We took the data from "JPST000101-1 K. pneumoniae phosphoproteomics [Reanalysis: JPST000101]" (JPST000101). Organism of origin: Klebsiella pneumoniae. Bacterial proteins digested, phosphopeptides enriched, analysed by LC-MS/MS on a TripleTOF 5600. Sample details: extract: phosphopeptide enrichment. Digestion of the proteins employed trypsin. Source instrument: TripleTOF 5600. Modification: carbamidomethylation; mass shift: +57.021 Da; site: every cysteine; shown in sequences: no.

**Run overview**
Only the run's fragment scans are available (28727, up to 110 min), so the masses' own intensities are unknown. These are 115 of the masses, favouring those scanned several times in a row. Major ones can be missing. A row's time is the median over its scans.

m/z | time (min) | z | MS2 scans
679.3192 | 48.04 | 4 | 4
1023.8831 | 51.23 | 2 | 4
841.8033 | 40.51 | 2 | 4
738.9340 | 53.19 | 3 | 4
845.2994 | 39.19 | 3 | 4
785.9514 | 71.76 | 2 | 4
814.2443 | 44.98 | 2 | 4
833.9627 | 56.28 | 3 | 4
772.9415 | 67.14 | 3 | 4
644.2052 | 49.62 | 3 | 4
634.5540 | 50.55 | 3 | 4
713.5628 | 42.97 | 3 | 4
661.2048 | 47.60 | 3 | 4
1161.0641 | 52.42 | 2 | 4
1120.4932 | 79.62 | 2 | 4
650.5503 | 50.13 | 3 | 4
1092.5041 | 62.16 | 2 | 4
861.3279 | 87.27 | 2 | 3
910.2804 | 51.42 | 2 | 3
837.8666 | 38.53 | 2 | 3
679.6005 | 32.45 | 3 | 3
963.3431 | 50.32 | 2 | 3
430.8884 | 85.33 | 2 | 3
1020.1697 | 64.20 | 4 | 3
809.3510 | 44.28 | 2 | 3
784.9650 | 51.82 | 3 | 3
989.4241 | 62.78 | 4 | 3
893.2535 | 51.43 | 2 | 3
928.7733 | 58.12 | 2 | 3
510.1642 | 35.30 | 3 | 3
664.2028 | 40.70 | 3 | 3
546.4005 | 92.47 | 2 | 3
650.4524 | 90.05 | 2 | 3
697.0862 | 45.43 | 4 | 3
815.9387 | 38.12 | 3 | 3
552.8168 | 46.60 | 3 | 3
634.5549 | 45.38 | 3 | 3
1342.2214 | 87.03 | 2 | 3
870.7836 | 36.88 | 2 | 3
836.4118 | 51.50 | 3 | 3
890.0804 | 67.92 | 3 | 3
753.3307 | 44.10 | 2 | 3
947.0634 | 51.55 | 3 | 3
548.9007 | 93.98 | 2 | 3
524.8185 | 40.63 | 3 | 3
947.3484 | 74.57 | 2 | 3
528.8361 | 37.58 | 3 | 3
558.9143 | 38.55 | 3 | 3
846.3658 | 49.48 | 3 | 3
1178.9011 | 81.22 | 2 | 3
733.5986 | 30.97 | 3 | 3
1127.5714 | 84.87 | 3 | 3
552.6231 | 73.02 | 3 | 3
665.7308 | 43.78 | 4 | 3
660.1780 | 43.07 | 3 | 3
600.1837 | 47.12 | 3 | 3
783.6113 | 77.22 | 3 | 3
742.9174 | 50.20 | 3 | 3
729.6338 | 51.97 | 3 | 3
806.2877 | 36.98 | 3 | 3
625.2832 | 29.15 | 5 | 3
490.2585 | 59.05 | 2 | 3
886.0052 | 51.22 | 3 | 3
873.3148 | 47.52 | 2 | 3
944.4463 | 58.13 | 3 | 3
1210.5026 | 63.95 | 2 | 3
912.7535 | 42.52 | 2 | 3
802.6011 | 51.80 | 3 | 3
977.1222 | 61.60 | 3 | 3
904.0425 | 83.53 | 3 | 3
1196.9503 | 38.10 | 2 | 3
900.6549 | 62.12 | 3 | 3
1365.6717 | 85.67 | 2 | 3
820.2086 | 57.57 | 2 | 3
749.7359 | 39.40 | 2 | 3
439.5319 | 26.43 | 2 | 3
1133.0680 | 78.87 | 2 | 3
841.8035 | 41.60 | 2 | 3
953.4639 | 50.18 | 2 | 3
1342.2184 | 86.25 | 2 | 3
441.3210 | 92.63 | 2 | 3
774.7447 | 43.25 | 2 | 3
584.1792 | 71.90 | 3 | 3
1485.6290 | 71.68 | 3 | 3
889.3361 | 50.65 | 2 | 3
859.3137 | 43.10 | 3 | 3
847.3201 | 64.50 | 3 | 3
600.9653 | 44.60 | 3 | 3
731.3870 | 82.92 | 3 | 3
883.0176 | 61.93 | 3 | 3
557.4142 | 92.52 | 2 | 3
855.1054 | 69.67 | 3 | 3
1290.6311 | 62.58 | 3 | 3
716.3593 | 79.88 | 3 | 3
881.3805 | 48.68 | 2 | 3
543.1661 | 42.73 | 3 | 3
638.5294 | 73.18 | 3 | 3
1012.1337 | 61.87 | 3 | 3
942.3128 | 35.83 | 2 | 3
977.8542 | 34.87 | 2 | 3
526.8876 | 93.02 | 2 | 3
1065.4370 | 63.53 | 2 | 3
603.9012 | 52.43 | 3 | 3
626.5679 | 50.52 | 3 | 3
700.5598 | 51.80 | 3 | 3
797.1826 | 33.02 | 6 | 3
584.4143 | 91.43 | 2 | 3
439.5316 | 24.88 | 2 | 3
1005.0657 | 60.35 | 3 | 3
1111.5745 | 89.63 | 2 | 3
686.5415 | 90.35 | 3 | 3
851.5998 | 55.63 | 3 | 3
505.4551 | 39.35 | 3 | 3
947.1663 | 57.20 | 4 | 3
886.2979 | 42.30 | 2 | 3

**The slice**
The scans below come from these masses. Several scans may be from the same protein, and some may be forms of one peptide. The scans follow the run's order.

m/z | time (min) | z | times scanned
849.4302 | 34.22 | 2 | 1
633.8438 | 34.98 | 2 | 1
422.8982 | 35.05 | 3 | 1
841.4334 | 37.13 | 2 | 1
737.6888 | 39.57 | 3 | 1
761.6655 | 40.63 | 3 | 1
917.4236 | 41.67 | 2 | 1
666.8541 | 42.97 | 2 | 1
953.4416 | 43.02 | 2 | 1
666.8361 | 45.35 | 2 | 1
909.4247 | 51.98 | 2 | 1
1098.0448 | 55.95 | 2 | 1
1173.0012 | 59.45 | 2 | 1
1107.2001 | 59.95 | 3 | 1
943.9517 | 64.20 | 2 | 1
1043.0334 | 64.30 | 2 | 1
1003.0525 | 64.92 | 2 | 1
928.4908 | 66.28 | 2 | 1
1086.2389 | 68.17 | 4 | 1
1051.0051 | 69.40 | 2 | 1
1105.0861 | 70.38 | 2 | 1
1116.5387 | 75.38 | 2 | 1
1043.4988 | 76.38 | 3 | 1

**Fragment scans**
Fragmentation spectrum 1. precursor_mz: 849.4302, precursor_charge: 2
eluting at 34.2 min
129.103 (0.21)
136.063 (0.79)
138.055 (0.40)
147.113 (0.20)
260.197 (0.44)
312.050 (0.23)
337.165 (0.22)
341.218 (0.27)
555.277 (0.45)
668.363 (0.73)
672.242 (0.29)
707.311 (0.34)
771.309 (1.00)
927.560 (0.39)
Peptide call: SGM[+15.9949]HQDVPKDDVIIK
Probability: 0.90
Protein: Peptidyl-prolyl cis-trans isomerase (ppiB, A0A2X1QWR9)
Matched peaks:
129.103 (0.21) y1-H2O
136.063 (0.79) ?
138.055 (0.40) ?
147.113 (0.20) y1
260.197 (0.44) y2
312.050 (0.23) ?
337.165 (0.22) ?
341.218 (0.27) ?
555.277 (0.45) internal PKDDV
668.363 (0.73) internal PKDDVI
672.242 (0.29) b6
707.311 (0.34) b7-CH4SO
771.309 (1.00) b7
927.560 (0.39) ?

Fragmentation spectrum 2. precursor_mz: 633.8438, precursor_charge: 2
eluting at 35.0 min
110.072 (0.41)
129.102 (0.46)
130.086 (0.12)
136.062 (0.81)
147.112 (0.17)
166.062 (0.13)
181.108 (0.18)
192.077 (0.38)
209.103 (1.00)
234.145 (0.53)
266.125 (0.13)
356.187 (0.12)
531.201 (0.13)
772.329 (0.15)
Peptide call: AHGGENIQIISK
Probability: 0.90
Protein: Pyruvate kinase (pykF, A0A483X0U3)
Matched peaks:
110.072 (0.41) immonium H
129.102 (0.46) y1-H2O
130.086 (0.12) y1-NH3
136.062 (0.81) ?
147.112 (0.17) y1
166.062 (0.13) ?
181.108 (0.18) a2
192.077 (0.38) ?
209.103 (1.00) b2
234.145 (0.53) y2
266.125 (0.13) b3
356.187 (0.12) ?
531.201 (0.13) ?
772.329 (0.15) ?

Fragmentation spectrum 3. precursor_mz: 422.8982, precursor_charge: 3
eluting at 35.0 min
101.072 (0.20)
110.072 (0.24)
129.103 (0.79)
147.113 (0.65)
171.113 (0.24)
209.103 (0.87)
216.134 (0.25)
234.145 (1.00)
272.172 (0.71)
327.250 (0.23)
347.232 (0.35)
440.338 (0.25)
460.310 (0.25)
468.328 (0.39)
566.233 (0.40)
The same neutral mass as scan 2, at another charge and at about the same time. Shared peaks include scan 2's b2, y1 and y2.
Peptide call: AHGGENIQIISK
Probability: 0.99
Protein: Pyruvate kinase (pykF, A0A483X0U3)
Matched peaks:
101.072 (0.20) immonium Q
110.072 (0.24) immonium H
129.103 (0.79) y1-H2O
147.113 (0.65) y1
171.113 (0.24) ?
209.103 (0.87) b2
216.134 (0.25) y2-H2O
234.145 (1.00) y2
272.172 (0.71) ?
327.250 (0.23) ?
347.232 (0.35) y3
440.338 (0.25) ?
460.310 (0.25) y4
468.328 (0.39) ?
566.233 (0.40) b6

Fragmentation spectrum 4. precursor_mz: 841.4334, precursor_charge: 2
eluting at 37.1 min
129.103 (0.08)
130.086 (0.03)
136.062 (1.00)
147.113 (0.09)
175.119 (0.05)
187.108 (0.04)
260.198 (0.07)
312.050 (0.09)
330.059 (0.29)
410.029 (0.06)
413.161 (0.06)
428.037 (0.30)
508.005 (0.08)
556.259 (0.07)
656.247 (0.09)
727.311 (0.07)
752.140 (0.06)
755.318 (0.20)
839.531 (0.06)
Relative to scan 1, this peptide measures about 15.99 Da lighter. Shared peaks include that scan's y1 and y2. Shifted by that mass: that scan's b6 to 656.247, b7 to 755.318.
Peptide call: SGMHQDVPKDDVIIK
Probability: 0.90
Protein: Peptidyl-prolyl cis-trans isomerase (ppiB, A0A2X1QWR9)
Matched peaks:
129.103 (0.08) y1-H2O
130.086 (0.03) y1-NH3
136.062 (1.00) ?
147.113 (0.09) y1
175.119 (0.05) ?
187.108 (0.04) ?
260.198 (0.07) y2
312.050 (0.09) ?
330.059 (0.29) ?
410.029 (0.06) ?
413.161 (0.06) b4
428.037 (0.30) ?
508.005 (0.08) ?
556.259 (0.07) ?
656.247 (0.09) b6
727.311 (0.07) ?
752.140 (0.06) ?
755.318 (0.20) b7
839.531 (0.06) ?

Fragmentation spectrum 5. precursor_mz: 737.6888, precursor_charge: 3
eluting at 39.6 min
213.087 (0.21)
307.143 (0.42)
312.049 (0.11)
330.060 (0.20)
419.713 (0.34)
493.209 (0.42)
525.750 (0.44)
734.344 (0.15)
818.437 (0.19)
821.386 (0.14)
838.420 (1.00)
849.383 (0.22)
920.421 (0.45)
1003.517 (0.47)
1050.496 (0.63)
Peptide call: HRLETSNPDLQADLQGECK
Probability: 0.90
Protein: D-arabinitol 4-dehydrogenase (dalD, O52720)
Matched peaks:
213.087 (0.21) internal PD
307.143 (0.42) y2
312.049 (0.11) ?
330.060 (0.20) ?
419.713 (0.34) b7^2+
493.209 (0.42) y4
525.750 (0.44) b9^2+
734.344 (0.15) y6
818.437 (0.19) ?
821.386 (0.14) b7-NH3
838.420 (1.00) b7
849.383 (0.22) y7
920.421 (0.45) y8
1003.517 (0.47) ?
1050.496 (0.63) b9

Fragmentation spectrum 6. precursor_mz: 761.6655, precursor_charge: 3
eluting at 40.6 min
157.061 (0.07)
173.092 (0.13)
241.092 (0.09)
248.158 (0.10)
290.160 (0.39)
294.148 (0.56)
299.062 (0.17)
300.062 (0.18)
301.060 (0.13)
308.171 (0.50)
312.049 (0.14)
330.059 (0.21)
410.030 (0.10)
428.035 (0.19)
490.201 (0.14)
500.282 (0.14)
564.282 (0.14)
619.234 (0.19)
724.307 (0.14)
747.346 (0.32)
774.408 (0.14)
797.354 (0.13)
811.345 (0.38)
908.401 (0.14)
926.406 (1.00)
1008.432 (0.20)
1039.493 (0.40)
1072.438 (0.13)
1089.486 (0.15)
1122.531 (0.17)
Peptide call: GIHPNYDEITATCSCGNVM[+15.9949]K
Probability: 0.90
Protein: Large ribosomal subunit protein bL31 (rpmE, A6TGC6)
Matched peaks:
157.061 (0.07) ?
173.092 (0.13) internal TA
241.092 (0.09) ?
248.158 (0.10) ?
290.160 (0.39) b3-H2O
294.148 (0.56) y2
299.062 (0.17) ?
300.062 (0.18) ?
301.060 (0.13) ?
308.171 (0.50) b3
312.049 (0.14) ?
330.059 (0.21) ?
410.030 (0.10) ?
428.035 (0.19) ?
490.201 (0.14) ?
500.282 (0.14) y5-CH4SO
564.282 (0.14) y5
619.234 (0.19) internal PNYDE
724.307 (0.14) y6
747.346 (0.32) y7-CH4SO
774.408 (0.14) ?
797.354 (0.13) b7
811.345 (0.38) y7
908.401 (0.14) b8-H2O
926.406 (1.00) b8
1008.432 (0.20) ?
1039.493 (0.40) b9
1072.438 (0.13) y9
1089.486 (0.15) ?
1122.531 (0.17) b10-H2O

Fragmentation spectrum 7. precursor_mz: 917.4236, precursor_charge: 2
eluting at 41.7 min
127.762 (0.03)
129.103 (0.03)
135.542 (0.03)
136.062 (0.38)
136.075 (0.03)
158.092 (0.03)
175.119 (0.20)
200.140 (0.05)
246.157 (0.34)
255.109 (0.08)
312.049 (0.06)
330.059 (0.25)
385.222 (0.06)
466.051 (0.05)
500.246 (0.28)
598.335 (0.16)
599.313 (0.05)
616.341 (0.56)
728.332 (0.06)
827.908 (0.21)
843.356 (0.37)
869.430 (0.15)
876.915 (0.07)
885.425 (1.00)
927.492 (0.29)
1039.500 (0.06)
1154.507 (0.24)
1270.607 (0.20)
Peptide call: DRLDNNDM[+15.9949]IDQLEAR
Probability: 0.99
Protein: 4-hydroxy-3-methylbut-2-en-1-yl diphosphate synthase (flavodoxin) (ispG, A6TCD4)
Matched peaks:
127.762 (0.03) ?
129.103 (0.03) ?
135.542 (0.03) ?
136.062 (0.38) ?
136.075 (0.03) ?
158.092 (0.03) y1-NH3
175.119 (0.20) y1
200.140 (0.05) ?
246.157 (0.34) y2
255.109 (0.08) b2-NH3
312.049 (0.06) ?
330.059 (0.25) ?
385.222 (0.06) b3
466.051 (0.05) ?
500.246 (0.28) b4
598.335 (0.16) y5-H2O
599.313 (0.05) y5-NH3
616.341 (0.56) y5
728.332 (0.06) b6
827.908 (0.21) ?
843.356 (0.37) b7
869.430 (0.15) ?
876.915 (0.07) ?
885.425 (1.00) parent-CH4SO^2+
927.492 (0.29) y8-CH4SO
1039.500 (0.06) ?
1154.507 (0.24) b10-CH4SO
1270.607 (0.20) y11-CH4SO

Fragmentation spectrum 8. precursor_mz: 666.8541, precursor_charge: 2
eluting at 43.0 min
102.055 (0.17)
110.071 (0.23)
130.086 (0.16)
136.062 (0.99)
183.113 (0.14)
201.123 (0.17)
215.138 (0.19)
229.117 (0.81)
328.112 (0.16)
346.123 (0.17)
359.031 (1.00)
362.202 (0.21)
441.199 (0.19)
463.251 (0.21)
Peptide call: IDETIAQVTGSAK
Probability: 0.90
Protein: L-glutamate gamma-semialdehyde dehydrogenase (putA_1, A0A377WFV7)
Matched peaks:
102.055 (0.17) immonium E
110.071 (0.23) ?
130.086 (0.16) y1-NH3
136.062 (0.99) ?
183.113 (0.14) ?
201.123 (0.17) a2
215.138 (0.19) ?
229.117 (0.81) b2
328.112 (0.16) internal DET-H2O
346.123 (0.17) internal DET
359.031 (1.00) ?
362.202 (0.21) y4
441.199 (0.19) b4-H2O
463.251 (0.21) y5

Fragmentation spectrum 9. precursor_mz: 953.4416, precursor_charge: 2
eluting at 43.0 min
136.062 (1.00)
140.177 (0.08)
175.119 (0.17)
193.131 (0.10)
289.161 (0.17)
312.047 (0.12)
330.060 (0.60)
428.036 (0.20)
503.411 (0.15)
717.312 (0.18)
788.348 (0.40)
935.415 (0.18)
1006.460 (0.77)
Peptide call: FAGTGESHIAFASPDENR
Probability: 0.90
Protein: 2',3'-cyclic-nucleotide 2'-phosphodiesterase/3'-nucleotidase (cpdB, A0ABD7NT83)
Matched peaks:
136.062 (1.00) ?
140.177 (0.08) ?
175.119 (0.17) y1
193.131 (0.10) ?
289.161 (0.17) y2
312.047 (0.12) ?
330.060 (0.60) ?
428.036 (0.20) ?
503.411 (0.15) ?
717.312 (0.18) y6
788.348 (0.40) y7
935.415 (0.18) y8
1006.460 (0.77) y9

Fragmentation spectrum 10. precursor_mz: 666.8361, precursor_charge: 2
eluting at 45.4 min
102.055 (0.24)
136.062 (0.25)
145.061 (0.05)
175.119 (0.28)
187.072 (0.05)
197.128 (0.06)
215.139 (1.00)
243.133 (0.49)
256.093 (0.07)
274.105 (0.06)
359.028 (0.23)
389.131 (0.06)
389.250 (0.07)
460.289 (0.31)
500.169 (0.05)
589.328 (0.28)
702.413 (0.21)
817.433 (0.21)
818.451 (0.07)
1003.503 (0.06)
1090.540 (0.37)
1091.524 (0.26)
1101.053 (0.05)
Peptide call: LESGEDLEATIR
Probability: 0.99
Protein: Formate acetyltransferase (pflB, A0A3S4IX88)
Matched peaks:
102.055 (0.24) immonium E
136.062 (0.25) ?
145.061 (0.05) internal SG
175.119 (0.28) y1
187.072 (0.05) internal GE
197.128 (0.06) ?
215.139 (1.00) a2
243.133 (0.49) b2
256.093 (0.07) internal ESG-H2O
274.105 (0.06) internal ESG
359.028 (0.23) ?
389.131 (0.06) internal SGED
389.250 (0.07) y3
460.289 (0.31) y4
500.169 (0.05) ?
589.328 (0.28) y5
702.413 (0.21) y6
817.433 (0.21) y7
818.451 (0.07) ?
1003.503 (0.06) y9
1090.540 (0.37) y10
1091.524 (0.26) ?
1101.053 (0.05) ?

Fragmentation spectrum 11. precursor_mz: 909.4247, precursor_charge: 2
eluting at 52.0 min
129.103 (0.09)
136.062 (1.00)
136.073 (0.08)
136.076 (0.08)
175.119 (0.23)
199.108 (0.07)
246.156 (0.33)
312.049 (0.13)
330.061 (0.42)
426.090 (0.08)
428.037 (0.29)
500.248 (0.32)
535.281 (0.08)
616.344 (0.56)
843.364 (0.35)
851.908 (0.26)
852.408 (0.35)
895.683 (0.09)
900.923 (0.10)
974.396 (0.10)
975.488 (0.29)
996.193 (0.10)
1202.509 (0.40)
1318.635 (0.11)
Against scan 7, this peptide measures about 16.00 Da lighter. Recurring here: that scan's b4, b7, y1, y2 and y5.
Peptide call: DRLDNNDMIDQLEAR
Probability: 0.99
Protein: 4-hydroxy-3-methylbut-2-en-1-yl diphosphate synthase (flavodoxin) (ispG, A6TCD4)
Matched peaks:
129.103 (0.09) ?
136.062 (1.00) ?
136.073 (0.08) ?
136.076 (0.08) ?
175.119 (0.23) y1
199.108 (0.07) ?
246.156 (0.33) y2
312.049 (0.13) ?
330.061 (0.42) ?
426.090 (0.08) ?
428.037 (0.29) ?
500.248 (0.32) b4
535.281 (0.08) ?
616.344 (0.56) y5
843.364 (0.35) b7
851.908 (0.26) y14^2+
852.408 (0.35) y14^2+ isotope
895.683 (0.09) ?
900.923 (0.10) parent-NH3^2+
974.396 (0.10) b8
975.488 (0.29) y8
996.193 (0.10) ?
1202.509 (0.40) b10
1318.635 (0.11) ?

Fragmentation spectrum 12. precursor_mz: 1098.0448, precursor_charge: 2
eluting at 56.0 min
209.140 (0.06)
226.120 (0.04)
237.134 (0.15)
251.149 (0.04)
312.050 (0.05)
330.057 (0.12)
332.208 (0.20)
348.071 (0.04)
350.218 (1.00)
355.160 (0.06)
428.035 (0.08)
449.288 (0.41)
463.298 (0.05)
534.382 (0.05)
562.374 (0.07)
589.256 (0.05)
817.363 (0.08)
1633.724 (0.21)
Peptide call: VLHVIPQEY[+79.9663]AIDYQEGIK
Probability: 0.35
Lower-ranked matches: VLHVIPQEYAIDY[+79.9663]QEGIK, 0.20
Protein: Cell division protein FtsA (ftsA, A0A377XQ65), if the peptide is right
Matched peaks (top candidate):
209.140 (0.06) internal HV-CO
226.120 (0.04) internal PQ
237.134 (0.15) internal HV
251.149 (0.04) internal LH
312.050 (0.05) ?
330.057 (0.12) ?
332.208 (0.20) b3-H2O
348.071 (0.04) ?
350.218 (1.00) b3
355.160 (0.06) internal PQE
428.035 (0.08) ?
449.288 (0.41) b4
463.298 (0.05) ?
534.382 (0.05) ?
562.374 (0.07) b5
589.256 (0.05) ?
817.363 (0.08) y13^2+
1633.724 (0.21) y13

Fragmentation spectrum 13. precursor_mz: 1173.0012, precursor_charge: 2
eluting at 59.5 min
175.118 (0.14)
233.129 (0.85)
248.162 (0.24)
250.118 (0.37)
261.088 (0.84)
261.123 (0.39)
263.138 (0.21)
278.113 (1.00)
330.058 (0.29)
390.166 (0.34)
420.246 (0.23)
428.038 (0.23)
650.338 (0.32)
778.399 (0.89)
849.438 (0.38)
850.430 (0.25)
Peptide call: NYT[+79.9663]PYEGDESFLAGATEATTK
Probability: 0.50
Lower-ranked matches: NYTPY[+79.9663]EGDESFLAGATEATTK, 0.20; NYTPYEGDES[+79.9663]FLAGATEATTK, 0.20
Protein: Formate acetyltransferase (pflB, A0A3S4IX88)
Matched peaks (top candidate):
175.118 (0.14) ?
233.129 (0.85) internal PY-CO
248.162 (0.24) y2
250.118 (0.37) a2
261.088 (0.84) b2-NH3
261.123 (0.39) internal PY
263.138 (0.21) ?
278.113 (1.00) b2
330.058 (0.29) ?
390.166 (0.34) internal PYE
420.246 (0.23) y4
428.038 (0.23) ?
650.338 (0.32) y6
778.399 (0.89) y8
849.438 (0.38) y9
850.430 (0.25) ?

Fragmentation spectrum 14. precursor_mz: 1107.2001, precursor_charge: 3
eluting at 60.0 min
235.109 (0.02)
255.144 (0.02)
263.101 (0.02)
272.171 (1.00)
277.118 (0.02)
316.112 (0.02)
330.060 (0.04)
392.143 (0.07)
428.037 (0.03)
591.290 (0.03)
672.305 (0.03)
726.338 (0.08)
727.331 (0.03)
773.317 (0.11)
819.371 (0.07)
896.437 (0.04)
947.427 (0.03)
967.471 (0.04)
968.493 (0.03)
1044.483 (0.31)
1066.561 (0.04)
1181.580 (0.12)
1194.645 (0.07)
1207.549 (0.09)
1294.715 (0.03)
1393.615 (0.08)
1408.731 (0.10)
Peptide call: VKPIRDEDGLAVDFEIEGEYPQFGNNDPR
Probability: 0.90
Protein: a variant or close relative of Formate acetyltransferase (pflB, A0A3S4IX88)
Matched peaks:
235.109 (0.02) internal DF-CO
255.144 (0.02) y2-NH3
263.101 (0.02) internal DF
272.171 (1.00) y2
277.118 (0.02) internal FE
316.112 (0.02) internal EGE
330.060 (0.04) ?
392.143 (0.07) internal DFE
428.037 (0.03) ?
591.290 (0.03) ?
672.305 (0.03) y6
726.338 (0.08) internal PIRDED
727.331 (0.03) ?
773.317 (0.11) ?
819.371 (0.07) y7
896.437 (0.04) ?
947.427 (0.03) y8
967.471 (0.04) ?
968.493 (0.03) ?
1044.483 (0.31) y9
1066.561 (0.04) ?
1181.580 (0.12) ?
1194.645 (0.07) b11
1207.549 (0.09) y10
1294.715 (0.03) ?
1393.615 (0.08) y12
1408.731 (0.10) b13

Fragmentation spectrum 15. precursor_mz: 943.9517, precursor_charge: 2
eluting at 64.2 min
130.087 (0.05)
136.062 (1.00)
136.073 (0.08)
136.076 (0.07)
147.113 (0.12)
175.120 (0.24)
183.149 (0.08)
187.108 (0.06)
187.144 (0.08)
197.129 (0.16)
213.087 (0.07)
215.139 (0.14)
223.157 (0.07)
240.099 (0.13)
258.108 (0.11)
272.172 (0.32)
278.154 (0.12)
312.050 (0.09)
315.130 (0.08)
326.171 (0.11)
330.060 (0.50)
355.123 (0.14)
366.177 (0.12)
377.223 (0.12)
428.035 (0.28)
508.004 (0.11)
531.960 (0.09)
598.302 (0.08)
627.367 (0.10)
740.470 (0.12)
Peptide call: ITEQDAQEMVDHLVMK
Probability: 0.90
Protein: Formate acetyltransferase (pflB, A0A3S4IX88)
Matched peaks:
130.087 (0.05) y1-NH3
136.062 (1.00) ?
136.073 (0.08) ?
136.076 (0.07) ?
147.113 (0.12) y1
175.120 (0.24) ?
183.149 (0.08) ?
187.108 (0.06) ?
187.144 (0.08) a2
197.129 (0.16) b2-H2O
213.087 (0.07) ?
215.139 (0.14) b2
223.157 (0.07) ?
240.099 (0.13) ?
258.108 (0.11) ?
272.172 (0.32) ?
278.154 (0.12) y2
312.050 (0.09) ?
315.130 (0.08) internal QDA
326.171 (0.11) b3-H2O
330.060 (0.50) ?
355.123 (0.14) ?
366.177 (0.12) internal DHL
377.223 (0.12) y3
428.035 (0.28) ?
508.004 (0.11) ?
531.960 (0.09) ?
598.302 (0.08) ?
627.367 (0.10) y5
740.470 (0.12) ?

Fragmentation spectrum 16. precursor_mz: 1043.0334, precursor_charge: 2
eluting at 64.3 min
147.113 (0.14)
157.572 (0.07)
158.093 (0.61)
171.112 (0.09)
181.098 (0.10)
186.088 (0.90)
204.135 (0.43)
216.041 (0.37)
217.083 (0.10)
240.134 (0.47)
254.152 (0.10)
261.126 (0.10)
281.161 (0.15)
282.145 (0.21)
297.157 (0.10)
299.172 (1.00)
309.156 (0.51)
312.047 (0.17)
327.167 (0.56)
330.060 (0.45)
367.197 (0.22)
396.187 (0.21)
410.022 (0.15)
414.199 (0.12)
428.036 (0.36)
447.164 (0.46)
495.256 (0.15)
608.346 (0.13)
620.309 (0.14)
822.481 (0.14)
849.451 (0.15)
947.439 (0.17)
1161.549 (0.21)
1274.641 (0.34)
Peptide call: NAIPTQSVLTITS[+79.9663]NVVYGK
Probability: 0.50
Lower-ranked matches: NAIPTQSVLTIT[+79.9663]SNVVYGK, 0.35
Protein: Formate acetyltransferase (pflB, A0A3S4IX88)
Matched peaks (top candidate):
147.113 (0.14) y1
157.572 (0.07) ?
158.093 (0.61) a2
171.112 (0.09) ?
181.098 (0.10) ?
186.088 (0.90) b2
204.135 (0.43) y2
216.041 (0.37) ?
217.083 (0.10) ?
240.134 (0.47) ?
254.152 (0.10) ?
261.126 (0.10) ?
281.161 (0.15) b3-H2O
282.145 (0.21) b3-NH3
297.157 (0.10) ?
299.172 (1.00) b3
309.156 (0.51) internal PTQ-H2O
312.047 (0.17) ?
327.167 (0.56) internal PTQ
330.060 (0.45) ?
367.197 (0.22) y3
396.187 (0.21) ?
410.022 (0.15) ?
414.199 (0.12) internal PTQS
428.036 (0.36) ?
447.164 (0.46) ?
495.256 (0.15) ?
608.346 (0.13) ?
620.309 (0.14) ?
822.481 (0.14) ?
849.451 (0.15) y8-H3PO4
947.439 (0.17) ?
1161.549 (0.21) y10
1274.641 (0.34) y11

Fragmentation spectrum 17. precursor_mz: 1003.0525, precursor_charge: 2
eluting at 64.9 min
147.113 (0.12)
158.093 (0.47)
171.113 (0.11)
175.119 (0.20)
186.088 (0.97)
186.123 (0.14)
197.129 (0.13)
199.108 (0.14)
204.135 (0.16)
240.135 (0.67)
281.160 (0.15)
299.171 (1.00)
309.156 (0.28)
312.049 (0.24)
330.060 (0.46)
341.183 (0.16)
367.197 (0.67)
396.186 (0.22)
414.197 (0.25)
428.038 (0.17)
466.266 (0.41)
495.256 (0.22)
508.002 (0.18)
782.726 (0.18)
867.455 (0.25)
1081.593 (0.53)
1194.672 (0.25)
Peptide call: NAIPTQSVLTITSNVVYGK
Probability: 0.99
Protein: Formate acetyltransferase (pflB, A0A3S4IX88)
Matched peaks:
147.113 (0.12) y1
158.093 (0.47) a2
171.113 (0.11) internal PT-CO
175.119 (0.20) ?
186.088 (0.97) b2
186.123 (0.14) y2-H2O
197.129 (0.13) ?
199.108 (0.14) internal PT
204.135 (0.16) y2
240.135 (0.67) ?
281.160 (0.15) b3-H2O
299.171 (1.00) b3
309.156 (0.28) ?
312.049 (0.24) ?
330.060 (0.46) ?
341.183 (0.16) ?
367.197 (0.67) y3
396.186 (0.22) ?
414.197 (0.25) internal PTQS
428.038 (0.17) ?
466.266 (0.41) y4
495.256 (0.22) ?
508.002 (0.18) ?
782.726 (0.18) ?
867.455 (0.25) y8
1081.593 (0.53) y10
1194.672 (0.25) y11

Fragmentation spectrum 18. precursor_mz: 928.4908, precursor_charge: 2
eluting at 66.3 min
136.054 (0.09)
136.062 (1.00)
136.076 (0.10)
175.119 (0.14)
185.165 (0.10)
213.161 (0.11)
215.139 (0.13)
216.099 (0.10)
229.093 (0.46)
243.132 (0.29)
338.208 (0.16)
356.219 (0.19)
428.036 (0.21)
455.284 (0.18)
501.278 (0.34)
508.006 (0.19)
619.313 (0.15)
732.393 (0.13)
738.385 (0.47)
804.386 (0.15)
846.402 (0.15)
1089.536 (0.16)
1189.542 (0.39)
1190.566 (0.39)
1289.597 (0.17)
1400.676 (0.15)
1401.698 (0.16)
Peptide call: EILVLVDEVDEEGAIGR
Probability: 0.90
Protein: Ribosomal protein uS12 methylthiotransferase RimO (rimO, A6T6T1)
Matched peaks:
136.054 (0.09) ?
136.062 (1.00) ?
136.076 (0.10) ?
175.119 (0.14) y1
185.165 (0.10) ?
213.161 (0.11) ?
215.139 (0.13) a2
216.099 (0.10) ?
229.093 (0.46) ?
243.132 (0.29) b2
338.208 (0.16) b3-H2O
356.219 (0.19) b3
428.036 (0.21) ?
455.284 (0.18) b4
501.278 (0.34) ?
508.006 (0.19) ?
619.313 (0.15) ?
732.393 (0.13) ?
738.385 (0.47) ?
804.386 (0.15) ?
846.402 (0.15) y8
1089.536 (0.16) ?
1189.542 (0.39) y11
1190.566 (0.39) ?
1289.597 (0.17) ?
1400.676 (0.15) ?
1401.698 (0.16) y13

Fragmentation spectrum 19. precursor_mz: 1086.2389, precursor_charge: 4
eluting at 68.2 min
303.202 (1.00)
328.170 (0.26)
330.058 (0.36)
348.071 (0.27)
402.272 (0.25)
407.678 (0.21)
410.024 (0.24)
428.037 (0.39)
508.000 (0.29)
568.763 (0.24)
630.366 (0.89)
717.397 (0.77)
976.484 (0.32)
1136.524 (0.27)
Peptide call: VSIDTSSLQYENDDLMRPDFNNDDYAIACCVSPMVVGK at M+3
Probability: 0.30
Lower-ranked matches: VSIDTSSLQYENDDLMRPDFNN[+0.9840]DDYAIACCVSPMVVGK at M+2, 0.10; VSIDTSSLQYENDDLMRPDFN[+0.9840]NDDYAIACCVSPMVVGK at M+2, 0.10; VSIDTSSLQYEN[+0.9840]DDLMRPDFNNDDYAIACCVSPMVVGK at M+2, 0.10
Protein: Formate acetyltransferase (pflB, A0A3S4IX88), if the peptide is right
Matched peaks (top candidate):
303.202 (1.00) y3
328.170 (0.26) internal PMV
330.058 (0.36) ?
348.071 (0.27) ?
402.272 (0.25) y4
407.678 (0.21) ?
410.024 (0.24) ?
428.037 (0.39) ?
508.000 (0.29) ?
568.763 (0.24) y10^2+
630.366 (0.89) y6
717.397 (0.77) y7
976.484 (0.32) y9
1136.524 (0.27) y10

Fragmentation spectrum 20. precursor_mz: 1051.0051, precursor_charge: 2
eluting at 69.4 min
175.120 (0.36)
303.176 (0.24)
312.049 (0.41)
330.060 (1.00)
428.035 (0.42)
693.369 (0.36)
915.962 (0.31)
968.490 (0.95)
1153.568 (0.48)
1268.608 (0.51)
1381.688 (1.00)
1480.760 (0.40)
Peptide call: ADFTDAVIDNAFQGGYIAGR
Probability: 0.90
Protein: HTH-type transcriptional repressor PurR (purR, A6TA06)
Matched peaks:
175.120 (0.36) y1
303.176 (0.24) y3
312.049 (0.41) ?
330.060 (1.00) ?
428.035 (0.42) ?
693.369 (0.36) y7
915.962 (0.31) ?
968.490 (0.95) y9
1153.568 (0.48) y11
1268.608 (0.51) y12
1381.688 (1.00) y13
1480.760 (0.40) y14

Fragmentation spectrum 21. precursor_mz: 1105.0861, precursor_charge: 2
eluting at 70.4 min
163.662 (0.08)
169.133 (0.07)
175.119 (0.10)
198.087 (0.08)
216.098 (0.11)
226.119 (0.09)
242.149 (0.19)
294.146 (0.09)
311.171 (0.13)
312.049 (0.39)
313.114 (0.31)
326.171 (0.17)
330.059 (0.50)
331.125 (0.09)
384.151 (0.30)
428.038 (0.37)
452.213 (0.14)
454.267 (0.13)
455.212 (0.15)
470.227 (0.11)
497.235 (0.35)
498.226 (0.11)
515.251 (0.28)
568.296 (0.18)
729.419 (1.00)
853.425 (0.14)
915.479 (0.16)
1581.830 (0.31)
Peptide call: IADNTLPLDELVADPVSAVEK
Probability: 0.60
Protein: L-glutamate gamma-semialdehyde dehydrogenase (putA_1, A0A377WFV7), if the peptide is right
Matched peaks:
163.662 (0.08) ?
169.133 (0.07) ?
175.119 (0.10) ?
198.087 (0.08) ?
216.098 (0.11) ?
226.119 (0.09) ?
242.149 (0.19) ?
294.146 (0.09) ?
311.171 (0.13) ?
312.049 (0.39) ?
313.114 (0.31) internal DNT-H2O
326.171 (0.17) internal PLD
330.059 (0.50) ?
331.125 (0.09) internal DNT
384.151 (0.30) ?
428.038 (0.37) ?
452.213 (0.14) ?
454.267 (0.13) internal PVSAV
455.212 (0.15) internal PLDE
470.227 (0.11) ?
497.235 (0.35) b5-H2O
498.226 (0.11) b5-NH3
515.251 (0.28) b5
568.296 (0.18) internal PLDEL
729.419 (1.00) y7
853.425 (0.14) ?
915.479 (0.16) y9
1581.830 (0.31) y15

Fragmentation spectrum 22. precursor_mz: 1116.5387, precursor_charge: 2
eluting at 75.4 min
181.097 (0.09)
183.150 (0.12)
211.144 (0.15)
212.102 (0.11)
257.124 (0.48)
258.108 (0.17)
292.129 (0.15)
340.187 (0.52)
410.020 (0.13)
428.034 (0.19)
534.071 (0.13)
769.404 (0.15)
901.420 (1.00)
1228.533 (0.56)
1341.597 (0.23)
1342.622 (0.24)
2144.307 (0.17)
Peptide call: unassigned

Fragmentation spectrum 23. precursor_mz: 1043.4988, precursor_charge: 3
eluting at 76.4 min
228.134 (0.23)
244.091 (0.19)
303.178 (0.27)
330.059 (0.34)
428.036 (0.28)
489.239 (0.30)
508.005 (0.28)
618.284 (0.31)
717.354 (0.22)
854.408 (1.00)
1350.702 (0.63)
Peptide call: LNEAQQVMEMFGDHFGLNIVHVEGEQR at M+1
Probability: 0.85
Protein: GMP synthase [glutamine-hydrolyzing] (guaA, A6TCC2)
Matched peaks:
228.134 (0.23) b2
244.091 (0.19) internal NE
303.178 (0.27) y2
330.059 (0.34) ?
428.036 (0.28) ?
489.239 (0.30) y4
508.005 (0.28) ?
618.284 (0.31) y5
717.354 (0.22) y6
854.408 (1.00) y7
1350.702 (0.63) y12

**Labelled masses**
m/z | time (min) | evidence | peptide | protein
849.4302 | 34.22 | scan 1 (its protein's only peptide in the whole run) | SGM[+15.9949]HQDVPKDDVIIK | ppiB (rests on one peptide)
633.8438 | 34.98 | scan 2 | AHGGENIQIISK | pykF
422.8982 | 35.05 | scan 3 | AHGGENIQIISK | pykF
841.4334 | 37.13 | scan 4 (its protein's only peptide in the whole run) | SGMHQDVPKDDVIIK | ppiB (rests on one peptide)
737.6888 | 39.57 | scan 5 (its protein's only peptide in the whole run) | HRLETSNPDLQADLQGECK | dalD (rests on one peptide)
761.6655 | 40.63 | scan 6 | GIHPNYDEITATCSCGNVM[+15.9949]K | rpmE
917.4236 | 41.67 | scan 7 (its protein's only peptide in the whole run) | DRLDNNDM[+15.9949]IDQLEAR | ispG (rests on one peptide)
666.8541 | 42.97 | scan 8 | IDETIAQVTGSAK | L-glutamate gamma-semialdehyde dehydrogenase (A0A377WFV7)
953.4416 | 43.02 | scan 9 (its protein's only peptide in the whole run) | FAGTGESHIAFASPDENR | cpdB (rests on one peptide)
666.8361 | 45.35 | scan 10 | LESGEDLEATIR | pflB
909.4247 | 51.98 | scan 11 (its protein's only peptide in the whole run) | DRLDNNDMIDQLEAR | ispG (rests on one peptide)
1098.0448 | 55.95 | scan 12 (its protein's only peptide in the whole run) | VLHVIPQEY[+79.9663]AIDYQEGIK (only a guess) | ftsA, if the peptide is right (rests on one peptide)
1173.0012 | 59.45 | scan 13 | NYT[+79.9663]PYEGDESFLAGATEATTK (site uncertain) | pflB
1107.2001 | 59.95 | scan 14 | VKPIRDEDGLAVDFEIEGEYPQFGNNDPR | a variant or close relative of pflB
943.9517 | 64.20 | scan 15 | ITEQDAQEMVDHLVMK | pflB
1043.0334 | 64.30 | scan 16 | NAIPTQSVLTITS[+79.9663]NVVYGK (site uncertain) | pflB
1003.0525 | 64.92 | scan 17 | NAIPTQSVLTITSNVVYGK | pflB
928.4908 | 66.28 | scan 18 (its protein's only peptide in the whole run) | EILVLVDEVDEEGAIGR | rimO (rests on one peptide)
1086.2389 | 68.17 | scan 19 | VSIDTSSLQYENDDLMRPDFNNDDYAIACCVSPMVVGK at M+3 (only a guess) | pflB, if the peptide is right
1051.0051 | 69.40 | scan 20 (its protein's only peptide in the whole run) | ADFTDAVIDNAFQGGYIAGR | purR (rests on one peptide)
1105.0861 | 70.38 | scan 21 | IADNTLPLDELVADPVSAVEK (uncertain) | L-glutamate gamma-semialdehyde dehydrogenase (A0A377WFV7), if the peptide is right
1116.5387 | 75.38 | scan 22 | unlabelled | -
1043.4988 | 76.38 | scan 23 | LNEAQQVMEMFGDHFGLNIVHVEGEQR at M+1 | guaA

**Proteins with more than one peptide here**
- Scans 10, 13, 14, 15, 16 and 17: 5 peptides of Formate acetyltransferase (pflB, A0A3S4IX88) or of its close relatives. Scan 19 may belong here too.